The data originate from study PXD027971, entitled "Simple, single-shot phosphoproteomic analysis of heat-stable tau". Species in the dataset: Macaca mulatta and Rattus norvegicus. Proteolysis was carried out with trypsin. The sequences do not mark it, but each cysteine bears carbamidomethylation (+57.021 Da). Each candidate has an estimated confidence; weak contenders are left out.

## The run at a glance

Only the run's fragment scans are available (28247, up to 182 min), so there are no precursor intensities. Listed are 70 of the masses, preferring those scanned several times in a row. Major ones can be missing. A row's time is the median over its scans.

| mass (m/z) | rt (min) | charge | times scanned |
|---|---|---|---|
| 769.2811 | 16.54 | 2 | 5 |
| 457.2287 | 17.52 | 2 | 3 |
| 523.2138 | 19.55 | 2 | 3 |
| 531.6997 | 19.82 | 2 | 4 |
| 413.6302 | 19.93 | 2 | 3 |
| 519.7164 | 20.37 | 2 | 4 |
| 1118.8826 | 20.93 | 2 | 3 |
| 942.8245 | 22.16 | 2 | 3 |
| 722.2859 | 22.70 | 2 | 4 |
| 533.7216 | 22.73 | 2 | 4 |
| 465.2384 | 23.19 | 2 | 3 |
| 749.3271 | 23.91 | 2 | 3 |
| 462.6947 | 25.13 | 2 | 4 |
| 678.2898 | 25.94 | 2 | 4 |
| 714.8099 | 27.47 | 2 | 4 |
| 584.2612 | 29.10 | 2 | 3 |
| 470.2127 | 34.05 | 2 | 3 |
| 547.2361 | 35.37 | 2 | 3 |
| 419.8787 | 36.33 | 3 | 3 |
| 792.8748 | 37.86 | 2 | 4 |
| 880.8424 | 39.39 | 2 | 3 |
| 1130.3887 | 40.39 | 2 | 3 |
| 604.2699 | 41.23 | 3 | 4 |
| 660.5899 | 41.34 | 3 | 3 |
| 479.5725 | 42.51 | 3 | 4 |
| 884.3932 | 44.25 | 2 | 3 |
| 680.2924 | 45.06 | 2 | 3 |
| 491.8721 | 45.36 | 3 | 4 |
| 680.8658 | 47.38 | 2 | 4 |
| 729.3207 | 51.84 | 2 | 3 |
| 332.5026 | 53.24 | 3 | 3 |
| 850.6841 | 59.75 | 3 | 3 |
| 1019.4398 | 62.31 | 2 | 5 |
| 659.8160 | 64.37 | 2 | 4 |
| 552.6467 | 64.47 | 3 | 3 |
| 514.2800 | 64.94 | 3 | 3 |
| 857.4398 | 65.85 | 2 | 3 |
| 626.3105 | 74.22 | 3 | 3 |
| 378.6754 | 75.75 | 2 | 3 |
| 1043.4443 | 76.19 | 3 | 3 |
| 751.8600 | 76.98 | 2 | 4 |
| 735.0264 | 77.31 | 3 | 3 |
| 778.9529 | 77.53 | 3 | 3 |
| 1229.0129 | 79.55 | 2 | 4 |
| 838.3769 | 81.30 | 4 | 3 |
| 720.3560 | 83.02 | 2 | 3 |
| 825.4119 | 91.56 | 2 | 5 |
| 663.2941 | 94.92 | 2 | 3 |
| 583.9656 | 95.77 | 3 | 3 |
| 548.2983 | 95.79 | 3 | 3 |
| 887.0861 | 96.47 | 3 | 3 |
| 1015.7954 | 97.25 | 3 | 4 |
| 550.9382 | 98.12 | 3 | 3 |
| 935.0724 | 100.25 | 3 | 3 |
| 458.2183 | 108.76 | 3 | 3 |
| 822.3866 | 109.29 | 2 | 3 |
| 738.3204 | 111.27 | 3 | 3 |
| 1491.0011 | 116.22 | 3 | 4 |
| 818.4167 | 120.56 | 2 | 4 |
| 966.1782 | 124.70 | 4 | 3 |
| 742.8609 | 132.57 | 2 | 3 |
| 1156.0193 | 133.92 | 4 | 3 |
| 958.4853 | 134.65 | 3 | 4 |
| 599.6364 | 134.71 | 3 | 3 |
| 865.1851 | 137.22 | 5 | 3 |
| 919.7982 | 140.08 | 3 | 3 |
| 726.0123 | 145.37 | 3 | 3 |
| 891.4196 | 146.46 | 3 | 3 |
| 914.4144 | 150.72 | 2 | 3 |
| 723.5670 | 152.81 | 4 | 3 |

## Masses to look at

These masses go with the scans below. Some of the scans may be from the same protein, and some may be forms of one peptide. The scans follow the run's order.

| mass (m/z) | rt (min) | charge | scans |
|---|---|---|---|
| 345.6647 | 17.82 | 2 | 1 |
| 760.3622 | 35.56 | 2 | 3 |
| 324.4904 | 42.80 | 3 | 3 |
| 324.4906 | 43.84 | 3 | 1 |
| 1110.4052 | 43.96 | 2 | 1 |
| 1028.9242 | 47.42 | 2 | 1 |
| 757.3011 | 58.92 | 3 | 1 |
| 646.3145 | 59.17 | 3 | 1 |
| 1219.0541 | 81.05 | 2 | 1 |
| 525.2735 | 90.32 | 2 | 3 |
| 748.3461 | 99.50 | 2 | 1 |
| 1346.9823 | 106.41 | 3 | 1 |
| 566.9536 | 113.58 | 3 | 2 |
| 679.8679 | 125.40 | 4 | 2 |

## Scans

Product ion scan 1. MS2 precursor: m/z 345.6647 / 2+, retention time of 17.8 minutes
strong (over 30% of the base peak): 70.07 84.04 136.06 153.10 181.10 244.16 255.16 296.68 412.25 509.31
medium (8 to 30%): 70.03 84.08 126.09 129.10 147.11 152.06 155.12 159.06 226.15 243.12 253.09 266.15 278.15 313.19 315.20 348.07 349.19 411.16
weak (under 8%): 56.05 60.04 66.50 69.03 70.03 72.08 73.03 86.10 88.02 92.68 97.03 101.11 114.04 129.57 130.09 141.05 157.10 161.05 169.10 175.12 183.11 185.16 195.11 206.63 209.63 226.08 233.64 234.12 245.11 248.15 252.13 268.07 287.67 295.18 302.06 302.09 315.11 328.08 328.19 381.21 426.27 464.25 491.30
Plausible peptides: none found

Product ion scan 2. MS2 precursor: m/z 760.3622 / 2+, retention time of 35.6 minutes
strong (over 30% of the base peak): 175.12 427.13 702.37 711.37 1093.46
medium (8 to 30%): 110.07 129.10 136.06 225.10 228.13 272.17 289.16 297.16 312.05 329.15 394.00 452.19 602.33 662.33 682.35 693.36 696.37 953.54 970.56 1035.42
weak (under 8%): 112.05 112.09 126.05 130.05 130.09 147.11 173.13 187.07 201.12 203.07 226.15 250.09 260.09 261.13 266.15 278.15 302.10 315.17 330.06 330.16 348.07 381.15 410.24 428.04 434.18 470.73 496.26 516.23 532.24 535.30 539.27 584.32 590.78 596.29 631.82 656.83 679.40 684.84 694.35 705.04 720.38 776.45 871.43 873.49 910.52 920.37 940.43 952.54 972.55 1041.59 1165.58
Plausible peptides:
  HSSS(+79.97)APPPPPPGRR (55%)
  HSS(+79.97)SAPPPPPPGRR (40%)
From: WAS/WASL-interacting protein family member 2 (WIPF2, G7NI88)
Matched peaks, taking the likeliest candidate: Imm-H at 110.07; Imm-R-NH3 at 112.09; y1 at 175.12; b2 at 225.10; int(APP) at 266.15; b4-H3PO4 at 381.15; b5-H3PO4 at 452.19; y11-NH3++ at 596.29; y6 at 679.40; prec-H3PO4++ at 711.37; y7 at 776.45; y8 at 873.49; b9-H2O at 920.37; y9-NH3 at 953.54; y9 at 970.56; b10 at 1035.42; y10 at 1041.59

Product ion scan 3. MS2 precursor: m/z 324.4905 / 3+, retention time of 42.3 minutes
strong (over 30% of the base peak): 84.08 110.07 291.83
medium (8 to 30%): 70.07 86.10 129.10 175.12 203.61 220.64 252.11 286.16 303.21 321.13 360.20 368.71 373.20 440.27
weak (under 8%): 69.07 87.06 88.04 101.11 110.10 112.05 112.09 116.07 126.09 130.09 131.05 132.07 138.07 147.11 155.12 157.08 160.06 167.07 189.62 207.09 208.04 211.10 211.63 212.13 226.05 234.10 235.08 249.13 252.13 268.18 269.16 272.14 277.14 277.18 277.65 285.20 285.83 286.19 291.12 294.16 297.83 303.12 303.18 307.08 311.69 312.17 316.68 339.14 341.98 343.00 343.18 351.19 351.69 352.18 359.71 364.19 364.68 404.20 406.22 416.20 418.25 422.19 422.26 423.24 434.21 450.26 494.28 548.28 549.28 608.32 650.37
Plausible peptides:
  HNS(+79.97)LHRK (99%)
From: WAS/WASL-interacting protein family member 2 (WIPF2, G7NI88)
Matched peaks: Imm-K-NH3 at 84.08; Imm-L/I at 86.10; Imm-N at 87.06; Imm-K at 101.11; Imm-H at 110.07; Imm-R-NH3 at 112.09; y1-H2O at 129.10; y1-NH3 at 130.09; y1 at 147.11; y3-NH3++ at 212.13; y3++ at 220.64; b2-H2O at 234.10; b2-NH3 at 235.08; b2 at 252.11; y4++ at 277.18; y2-H2O at 285.20; y2-NH3 at 286.19; prec-H3PO4+++ at 291.83; int(HR) at 294.16; y2 at 303.21; y5-H3PO4++ at 311.69; b3-H3PO4 at 321.13; b6-H3PO4++ at 364.19; y6-H3PO4++ at 368.71; y3-H2O at 422.26; y3-NH3 at 423.24; b4-H3PO4 at 434.21; y3 at 440.27

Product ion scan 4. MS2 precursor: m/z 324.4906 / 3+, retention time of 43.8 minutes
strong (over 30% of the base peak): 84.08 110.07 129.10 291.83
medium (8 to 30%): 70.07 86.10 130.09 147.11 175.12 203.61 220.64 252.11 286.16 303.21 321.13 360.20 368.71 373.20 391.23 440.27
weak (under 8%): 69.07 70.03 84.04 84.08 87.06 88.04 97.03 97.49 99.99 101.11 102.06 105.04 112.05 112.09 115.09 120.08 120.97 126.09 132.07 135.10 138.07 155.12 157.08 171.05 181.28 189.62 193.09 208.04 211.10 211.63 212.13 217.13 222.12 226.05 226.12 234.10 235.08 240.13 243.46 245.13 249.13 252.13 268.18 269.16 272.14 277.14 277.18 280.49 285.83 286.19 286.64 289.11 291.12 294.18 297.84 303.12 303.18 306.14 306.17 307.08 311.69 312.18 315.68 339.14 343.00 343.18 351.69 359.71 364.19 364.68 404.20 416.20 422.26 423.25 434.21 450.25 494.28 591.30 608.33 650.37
The same precursor as scan 3, but 2 min later. The peaks in common include scan 3's b2, y1, y2, y3, y3++ and y4++.
Plausible peptides:
  HNS(+79.97)LHRK (99%)
From: WAS/WASL-interacting protein family member 2 (WIPF2, G7NI88)
Matched peaks: Imm-K-NH3 at 84.08; Imm-L/I at 86.10; Imm-N at 87.06; Imm-K at 101.11; Imm-H at 110.07; Imm-R-NH3 at 112.09; y1-H2O at 129.10; y1-NH3 at 130.09; y1 at 147.11; y3-NH3++ at 212.13; y3++ at 220.64; b2-H2O at 234.10; b2-NH3 at 235.08; b2 at 252.11; y4++ at 277.18; y2-NH3 at 286.19; prec-H3PO4+++ at 291.83; y2 at 303.21; y5-H3PO4++ at 311.69; b3-H3PO4 at 321.13; b6-H3PO4++ at 364.19; y6-H3PO4++ at 368.71; y3-H2O at 422.26; y3-NH3 at 423.25; b4-H3PO4 at 434.21; y3 at 440.27

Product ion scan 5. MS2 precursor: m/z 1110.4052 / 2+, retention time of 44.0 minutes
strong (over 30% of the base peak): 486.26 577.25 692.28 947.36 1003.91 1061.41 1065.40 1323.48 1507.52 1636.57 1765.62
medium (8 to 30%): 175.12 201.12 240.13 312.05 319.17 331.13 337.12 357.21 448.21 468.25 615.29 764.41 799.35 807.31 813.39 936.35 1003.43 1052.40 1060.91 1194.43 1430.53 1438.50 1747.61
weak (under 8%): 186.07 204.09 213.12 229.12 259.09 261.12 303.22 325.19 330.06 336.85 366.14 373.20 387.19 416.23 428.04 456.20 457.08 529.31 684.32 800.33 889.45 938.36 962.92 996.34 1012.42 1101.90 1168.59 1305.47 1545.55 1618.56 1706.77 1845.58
Plausible peptides:
  DIKEES(+79.97)DEEEEDDEESGR (99%)
From: RNA-binding protein 33 (RBM33, F7E9S1)
Matched peaks: y1 at 175.12; a2 at 201.12; b2 at 229.12; int(EE) at 259.09; y3 at 319.17; b3 at 357.21; y4 at 448.21; b4-H2O at 468.25; b4 at 486.26; y5 at 577.25; b5 at 615.29; b6-H3PO4 at 684.32; y6 at 692.28; b7-H3PO4 at 799.35; y7 at 807.31; y8 at 936.35; y16-H3PO4++ at 947.36; y16++ at 996.34; y17-H3PO4++ at 1003.91; prec-H3PO4++ at 1061.41; y9 at 1065.40; prec-NH3++ at 1101.90; y10 at 1194.43; y11-H2O at 1305.47; y11 at 1323.48; b12-H3PO4 at 1430.53; y12 at 1438.50; y13-H3PO4 at 1507.52; b13-H3PO4 at 1545.55; y14-H3PO4 at 1636.57; y15-H3PO4 at 1765.62; y15-H2O at 1845.58

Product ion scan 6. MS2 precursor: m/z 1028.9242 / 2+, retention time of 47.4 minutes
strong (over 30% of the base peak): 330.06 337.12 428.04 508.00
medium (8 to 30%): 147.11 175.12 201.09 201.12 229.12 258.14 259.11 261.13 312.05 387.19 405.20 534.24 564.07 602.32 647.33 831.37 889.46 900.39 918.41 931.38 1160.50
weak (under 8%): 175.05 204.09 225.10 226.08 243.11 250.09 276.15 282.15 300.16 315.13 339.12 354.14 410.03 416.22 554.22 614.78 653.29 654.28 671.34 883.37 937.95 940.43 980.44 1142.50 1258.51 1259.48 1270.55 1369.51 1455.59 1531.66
Plausible peptides:
  EVAENQQNQSS(+79.97)DLEEEK (80%)
  EVAENQQNQS(+79.97)SDLEEEK (15%)
From: Erythrocyte membrane protein band 4.1 like 2 (EPB41L2, F7BWK5)
Matched peaks, taking the likeliest candidate: y1 at 147.11; a2 at 201.12; b2 at 229.12; y2-H2O at 258.14; y2 at 276.15; b3-H2O at 282.15; b3 at 300.16; int(AEN) at 315.13; y3-H2O at 387.19; y3 at 405.20; y4 at 534.24; y5 at 647.33; b6-H2O at 653.29; y7-H3PO4 at 831.37; y8-H3PO4 at 918.41; y10-H3PO4 at 1160.50; y11-NH3 at 1369.51

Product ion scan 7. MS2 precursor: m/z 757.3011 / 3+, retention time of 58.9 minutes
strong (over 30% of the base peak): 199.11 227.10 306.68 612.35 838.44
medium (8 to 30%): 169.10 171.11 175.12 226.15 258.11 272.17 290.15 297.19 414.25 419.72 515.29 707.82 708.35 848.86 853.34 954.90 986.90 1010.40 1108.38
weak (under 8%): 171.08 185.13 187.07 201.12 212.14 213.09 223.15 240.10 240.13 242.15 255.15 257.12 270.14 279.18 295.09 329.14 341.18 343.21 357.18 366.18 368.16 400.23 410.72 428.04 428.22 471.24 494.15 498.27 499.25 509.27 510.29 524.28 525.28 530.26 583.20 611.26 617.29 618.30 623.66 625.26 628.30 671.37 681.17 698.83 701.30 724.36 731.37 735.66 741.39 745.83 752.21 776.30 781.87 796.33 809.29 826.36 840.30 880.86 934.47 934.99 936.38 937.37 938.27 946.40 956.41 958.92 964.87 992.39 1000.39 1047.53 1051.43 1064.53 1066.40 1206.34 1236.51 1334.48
Plausible peptides:
  VAGEAAET(+79.97)DS(+79.97)DPEPEPTAAPR (99%)
From: Biogenesis of lysosome-related organelles complex 1 subunit 3 (BLOC1S3, F6U731)
Matched peaks: b2 at 171.11; y1 at 175.12; int(GE) at 187.07; int(PT) at 199.11; int(DP) at 213.09; int(PE) at 227.10; int(AGE-H2O) at 240.10; int(AAP) at 240.13; y2-NH3 at 255.15; int(AGE) at 258.11; int(PTA) at 270.14; y2 at 272.17; y6++ at 306.68; int(AGEA) at 329.14; int(PTAA) at 341.18; y3 at 343.21; b4 at 357.18; y8-H2O++ at 410.72; y4 at 414.25; y8++ at 419.72; b5 at 428.22; y5-NH3 at 498.27; b6 at 499.25; y5 at 515.29; y6 at 612.35; b7 at 628.30; y7-NH3 at 724.36; y7 at 741.39; b9-H3PO4 at 826.36; y8 at 838.44; y10 at 1064.53; b11-H3PO4 at 1108.38; b13-H3PO4 at 1334.48
Likely interfering peptide: APKPDGPGGGPGGSHM(+15.99)GGNYGDDR (3+, m/z 757.00): b2 at 169.10; y2 at 290.15; b3 at 297.19; y5 at 625.26; y7 at 796.33; y8 at 853.34

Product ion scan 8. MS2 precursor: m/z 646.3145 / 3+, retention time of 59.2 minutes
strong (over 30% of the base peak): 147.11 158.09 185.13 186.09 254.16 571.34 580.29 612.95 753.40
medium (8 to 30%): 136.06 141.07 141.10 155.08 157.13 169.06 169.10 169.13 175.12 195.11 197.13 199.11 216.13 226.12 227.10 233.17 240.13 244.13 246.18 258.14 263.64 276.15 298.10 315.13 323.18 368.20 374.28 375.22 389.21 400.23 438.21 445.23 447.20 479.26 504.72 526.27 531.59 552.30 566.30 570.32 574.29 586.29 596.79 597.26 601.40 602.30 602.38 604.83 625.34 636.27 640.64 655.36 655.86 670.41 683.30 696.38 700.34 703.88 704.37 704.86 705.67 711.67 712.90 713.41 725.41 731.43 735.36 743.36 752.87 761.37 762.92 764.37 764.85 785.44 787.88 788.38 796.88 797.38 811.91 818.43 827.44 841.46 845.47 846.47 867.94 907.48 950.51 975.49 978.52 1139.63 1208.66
Plausible peptides:
  NAETSKS(+79.97)PEKDVPVVEK (98%)
From: AP-3 complex subunit delta (EGK_09867, G7NL65)
Matched peaks: y1 at 147.11; a2 at 158.09; b2-NH3 at 169.06; b2 at 186.09; y2-H2O at 258.14; y2 at 276.15; b3-NH3 at 298.10; b3 at 315.13; y3 at 375.22; y10++ at 570.32; y5 at 571.34; y11-H3PO4++ at 604.83; prec-NH3+++ at 640.64; y6 at 670.41; y13-NH3++ at 752.87; y13++ at 761.37; y14-H3PO4++ at 762.92; y7 at 785.44; b8-H3PO4 at 797.38; y14++ at 811.91; y15-H3PO4++ at 827.44; y10 at 1139.63; y11-H3PO4 at 1208.66

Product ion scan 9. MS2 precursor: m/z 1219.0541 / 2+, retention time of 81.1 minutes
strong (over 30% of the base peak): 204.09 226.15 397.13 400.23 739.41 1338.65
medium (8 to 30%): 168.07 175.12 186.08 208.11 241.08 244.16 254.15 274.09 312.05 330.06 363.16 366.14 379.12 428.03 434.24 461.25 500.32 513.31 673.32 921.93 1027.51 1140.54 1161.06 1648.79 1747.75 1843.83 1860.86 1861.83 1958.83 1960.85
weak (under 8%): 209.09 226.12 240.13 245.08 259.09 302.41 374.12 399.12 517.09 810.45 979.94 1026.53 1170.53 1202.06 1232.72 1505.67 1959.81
Plausible peptides:
  QPPGVPN(+0.98)GPSS(+79.97)PTNESAPELPQR (90%)
From: WAS/WASL-interacting protein family member 2 (WIPF2, G7NI88)
Matched peaks: y1 at 175.12; b2-H2O at 208.11; b2-NH3 at 209.09; b2 at 226.12; int(PGV) at 254.15; b4-NH3 at 363.16; y3 at 400.23; b5-H2O at 461.25; y4 at 513.31; b7-H2O at 673.32; y6 at 739.41; y7 at 810.45; y18++ at 979.94; y9 at 1026.53; y12 at 1338.65; y13 at 1505.67; y16-H3PO4 at 1648.79; y18-H3PO4 at 1860.86; y17 at 1861.83; y18 at 1958.83

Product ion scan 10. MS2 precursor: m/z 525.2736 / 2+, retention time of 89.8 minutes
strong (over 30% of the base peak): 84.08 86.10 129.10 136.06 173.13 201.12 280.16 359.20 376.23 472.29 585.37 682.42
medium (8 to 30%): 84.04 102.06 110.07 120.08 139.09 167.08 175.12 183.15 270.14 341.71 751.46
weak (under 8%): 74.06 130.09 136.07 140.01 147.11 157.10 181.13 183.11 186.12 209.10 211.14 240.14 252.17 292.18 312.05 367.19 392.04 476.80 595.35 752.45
Plausible peptides:
  SLS(+79.97)PILPSR (99%)
From: Rho/Rac guanine nucleotide exchange factor 18 (ARHGEF18, A0A5F8ARC2)
Matched peaks: Imm-L/I at 86.10; a2 at 173.13; y1 at 175.12; b2-H2O at 183.11; int(PI-CO) at 183.15; b2 at 201.12; int(PI) at 211.14; b3-H3PO4 at 270.14; y6++ at 341.71; y3 at 359.20; b4-H3PO4 at 367.19; y7-H3PO4++ at 376.23; y4 at 472.29; y5 at 585.37; y6 at 682.42

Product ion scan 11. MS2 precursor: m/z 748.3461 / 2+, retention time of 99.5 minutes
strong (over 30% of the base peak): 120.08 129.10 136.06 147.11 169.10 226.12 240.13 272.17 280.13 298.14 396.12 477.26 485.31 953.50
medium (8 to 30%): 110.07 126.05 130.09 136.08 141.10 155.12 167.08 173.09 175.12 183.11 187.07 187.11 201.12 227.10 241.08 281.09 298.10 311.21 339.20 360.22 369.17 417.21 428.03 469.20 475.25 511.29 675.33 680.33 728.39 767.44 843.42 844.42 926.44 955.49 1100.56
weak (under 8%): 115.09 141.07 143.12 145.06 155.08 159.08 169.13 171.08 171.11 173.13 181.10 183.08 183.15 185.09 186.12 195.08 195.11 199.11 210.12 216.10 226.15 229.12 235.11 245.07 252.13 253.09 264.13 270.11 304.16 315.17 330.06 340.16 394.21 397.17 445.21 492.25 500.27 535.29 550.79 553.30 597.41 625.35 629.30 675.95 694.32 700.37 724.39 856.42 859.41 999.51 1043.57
Plausible peptides:
  S(+79.97)LDFPQNEPQIK (99%)
From: Serum response factor-binding protein 1 (SRFBP1, A0A1D5R089)
Matched peaks: Imm-F at 120.08; y1-H2O at 129.10; y1-NH3 at 130.09; y1 at 147.11; b2-H3PO4 at 183.11; a2 at 253.09; b2 at 281.09; b3-H3PO4 at 298.14; int(PQI) at 339.20; int(PQN) at 340.16; b3 at 396.12; b4-H3PO4 at 445.21; int(PQNE) at 469.20; y8++ at 477.26; y4 at 485.31; y9++ at 550.79; y6 at 728.39; y8 at 953.50; y9 at 1100.56

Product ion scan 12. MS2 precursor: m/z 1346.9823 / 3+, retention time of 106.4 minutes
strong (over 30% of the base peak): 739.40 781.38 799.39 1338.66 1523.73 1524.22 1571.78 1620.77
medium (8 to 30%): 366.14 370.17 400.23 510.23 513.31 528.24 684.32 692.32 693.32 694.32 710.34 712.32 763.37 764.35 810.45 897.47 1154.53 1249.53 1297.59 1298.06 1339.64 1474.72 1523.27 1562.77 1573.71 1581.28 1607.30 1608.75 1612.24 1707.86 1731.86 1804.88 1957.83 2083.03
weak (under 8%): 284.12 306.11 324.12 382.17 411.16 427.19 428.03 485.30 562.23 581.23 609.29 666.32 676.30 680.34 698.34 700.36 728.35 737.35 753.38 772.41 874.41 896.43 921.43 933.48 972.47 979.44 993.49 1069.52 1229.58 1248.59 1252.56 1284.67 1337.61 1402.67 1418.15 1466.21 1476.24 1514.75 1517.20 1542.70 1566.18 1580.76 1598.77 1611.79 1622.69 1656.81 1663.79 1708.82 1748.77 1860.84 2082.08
Against scan 9, the neutral mass is about 1601.83 Da heavier. Recurring here: that scan's y3, y4, y6, y7 and y12.
Plausible peptides:
  TGPSGQSLAPPPPPYRQPPGVPNGPSS(+79.97)PTNESAPELPQR (75%)
  TGPSGQSLAPPPPPYRQPPGVPNGPS(+79.97)SPTNESAPELPQR (15%)
From: WAS/WASL-interacting protein family member 2 (WIPF2, G7NI88)
Matched peaks, taking the likeliest candidate: int(PSGQ) at 370.17; b5-H2O at 382.17; y3 at 400.23; b6-H2O at 510.23; y4 at 513.31; b6 at 528.24; a8 at 700.36; b8-H2O at 710.34; b8 at 728.35; y6 at 739.40; b9-H2O at 781.38; b9 at 799.39; y7 at 810.45; b10 at 896.43; y8 at 897.47; y18++ at 979.44; b11 at 993.49; y22++ at 1154.53; b14 at 1284.67; y12 at 1338.66; y26-NH3++ at 1418.15; y27-H2O++ at 1466.21; y28-H3PO4++ at 1474.72; y29-H3PO4++ at 1523.27; y28++ at 1523.73; y30-H3PO4++ at 1571.78; y31-H3PO4++ at 1607.30; y30-H2O++ at 1611.79; y30-NH3++ at 1612.24; y30++ at 1620.77; b17 at 1731.86; y17 at 1860.84; y18 at 1957.83; b21 at 2082.08

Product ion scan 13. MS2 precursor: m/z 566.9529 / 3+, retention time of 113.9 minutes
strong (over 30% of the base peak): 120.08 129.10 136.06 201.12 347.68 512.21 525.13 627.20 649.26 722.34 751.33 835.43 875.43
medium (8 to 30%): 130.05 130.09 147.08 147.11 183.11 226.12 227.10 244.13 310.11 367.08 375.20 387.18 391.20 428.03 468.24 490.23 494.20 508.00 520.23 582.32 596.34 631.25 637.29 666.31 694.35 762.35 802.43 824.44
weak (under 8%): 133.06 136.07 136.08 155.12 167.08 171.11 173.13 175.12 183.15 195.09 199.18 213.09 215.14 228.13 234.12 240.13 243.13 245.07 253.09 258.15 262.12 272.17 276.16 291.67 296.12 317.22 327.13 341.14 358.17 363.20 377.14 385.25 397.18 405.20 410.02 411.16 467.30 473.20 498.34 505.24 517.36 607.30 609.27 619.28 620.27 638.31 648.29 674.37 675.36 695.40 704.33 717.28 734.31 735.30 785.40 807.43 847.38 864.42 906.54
Plausible peptides:
  TTGHDPIILNFDKNN (99%)
From: PrdX deacylase domain-containing protein 1 (LOC718926, F6QKH0)
Matched peaks: Imm-F at 120.08; y1 at 133.06; int(GHD) at 310.11; y3-NH3 at 358.17; y3 at 375.20; int(NFD) at 377.14; int(FDK) at 391.20; b4 at 397.18; int(TGHD) at 411.16; y4-NH3 at 473.20; y4 at 490.23; b5-H2O at 494.20; int(NFDK) at 505.24; b5 at 512.21; b6 at 609.27; y5-H2O at 619.28; y5-NH3 at 620.27; y5 at 637.29; a7 at 694.35; b7-H2O at 704.33; b7 at 722.34; y6-NH3 at 734.31; y6 at 751.33; a8 at 807.43; b8 at 835.43; y7-NH3 at 847.38; y7 at 864.42
Likely interfering peptide: DIKPQLELIEDEEK (3+, m/z 566.97): y1 at 147.11; y2 at 276.16; y3 at 405.20; y4 at 520.23; b5 at 582.32; y5 at 649.26; y6 at 762.35; b7 at 824.44; y7 at 875.43

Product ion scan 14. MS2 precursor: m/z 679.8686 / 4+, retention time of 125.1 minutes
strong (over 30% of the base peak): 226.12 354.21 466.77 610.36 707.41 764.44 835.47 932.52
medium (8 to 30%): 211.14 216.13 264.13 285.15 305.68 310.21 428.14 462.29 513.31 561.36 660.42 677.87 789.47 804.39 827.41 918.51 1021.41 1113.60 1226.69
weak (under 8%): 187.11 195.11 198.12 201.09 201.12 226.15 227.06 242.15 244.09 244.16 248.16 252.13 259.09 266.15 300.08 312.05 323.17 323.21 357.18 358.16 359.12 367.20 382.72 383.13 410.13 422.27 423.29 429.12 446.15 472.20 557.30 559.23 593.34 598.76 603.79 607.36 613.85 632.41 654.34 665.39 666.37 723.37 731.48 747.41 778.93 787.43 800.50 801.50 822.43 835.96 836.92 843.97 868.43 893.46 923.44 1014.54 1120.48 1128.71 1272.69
Plausible peptides:
  SKS(+79.97)PPKVPIVIQDDSLPAGPPPQIR (95%)
From: SUZ domain-containing protein (EGK_00285, G7MH48)
Matched peaks: int(PP) at 195.11; b2-H2O at 198.12; int(SL) at 201.12; int(PI) at 211.14; b2 at 216.13; int(PQ) at 226.12; int(PK) at 226.15; int(IQ) at 242.15; int(QD) at 244.09; int(GPP) at 252.13; b3-H3PO4 at 285.15; y5++ at 305.68; int(VPI) at 310.21; int(PPQ) at 323.17; int(PPK) at 323.21; y6++ at 354.21; int(IQD) at 357.18; int(QDD) at 359.12; y7++ at 382.72; b3 at 383.13; int(PPKV) at 422.27; int(PIVI) at 423.29; int(QDDS) at 446.15; y9++ at 466.77; y4 at 513.31; b10++ at 557.30; y5-NH3 at 593.34; b6-H3PO4 at 607.36; y5 at 610.36; b11++ at 613.85; int(PPKVPI) at 632.41; b12++ at 677.87; y6 at 707.41; y7-NH3 at 747.41; y7 at 764.44; b15-H3PO4++ at 787.43; b7 at 804.39; b15-H2O++ at 827.41; y8 at 835.47; b16-H3PO4++ at 843.97; y9 at 932.52; b9 at 1014.54; b10 at 1113.60; b11-H3PO4 at 1128.71; b11 at 1226.69

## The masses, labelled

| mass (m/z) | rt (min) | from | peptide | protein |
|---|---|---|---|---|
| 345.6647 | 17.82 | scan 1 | unknown | - |
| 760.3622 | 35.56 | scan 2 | HSSS(+79.97)APPPPPPGRR (site uncertain) | WIPF2 |
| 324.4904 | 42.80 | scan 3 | HNS(+79.97)LHRK | WIPF2 |
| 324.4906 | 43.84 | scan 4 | HNS(+79.97)LHRK | WIPF2 |
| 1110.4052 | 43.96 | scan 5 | DIKEES(+79.97)DEEEEDDEESGR | RBM33 |
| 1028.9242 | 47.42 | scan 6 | EVAENQQNQSS(+79.97)DLEEEK (site uncertain) | EPB41L2 |
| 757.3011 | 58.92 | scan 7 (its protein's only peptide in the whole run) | VAGEAAET(+79.97)DS(+79.97)DPEPEPTAAPR | BLOC1S3 (rests on one peptide) |
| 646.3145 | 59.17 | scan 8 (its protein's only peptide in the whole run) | NAETSKS(+79.97)PEKDVPVVEK | AP-3 complex subunit delta (G7NL65) (rests on one peptide) |
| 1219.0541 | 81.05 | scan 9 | QPPGVPN(+0.98)GPSS(+79.97)PTNESAPELPQR | WIPF2 |
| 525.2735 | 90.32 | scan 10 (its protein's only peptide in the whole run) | SLS(+79.97)PILPSR | ARHGEF18 (rests on one peptide) |
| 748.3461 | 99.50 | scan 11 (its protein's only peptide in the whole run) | S(+79.97)LDFPQNEPQIK | SRFBP1 (rests on one peptide) |
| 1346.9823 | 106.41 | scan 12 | TGPSGQSLAPPPPPYRQPPGVPNGPSS(+79.97)PTNESAPELPQR (site uncertain) | WIPF2 |
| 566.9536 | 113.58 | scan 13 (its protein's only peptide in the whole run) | TTGHDPIILNFDKNN | PrdX deacylase domain-containing protein 1 (F6QKH0) (rests on one peptide) |
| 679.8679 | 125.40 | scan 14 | SKS(+79.97)PPKVPIVIQDDSLPAGPPPQIR | SUZ domain-containing protein (G7MH48) |

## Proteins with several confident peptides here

- Scans 2, 3, 4, 9 and 12: 4 peptides of WAS/WASL-interacting protein family member 2 (WIPF2, G7NI88). These scans cover residues 172-185 and 241-286 of its 440 residues.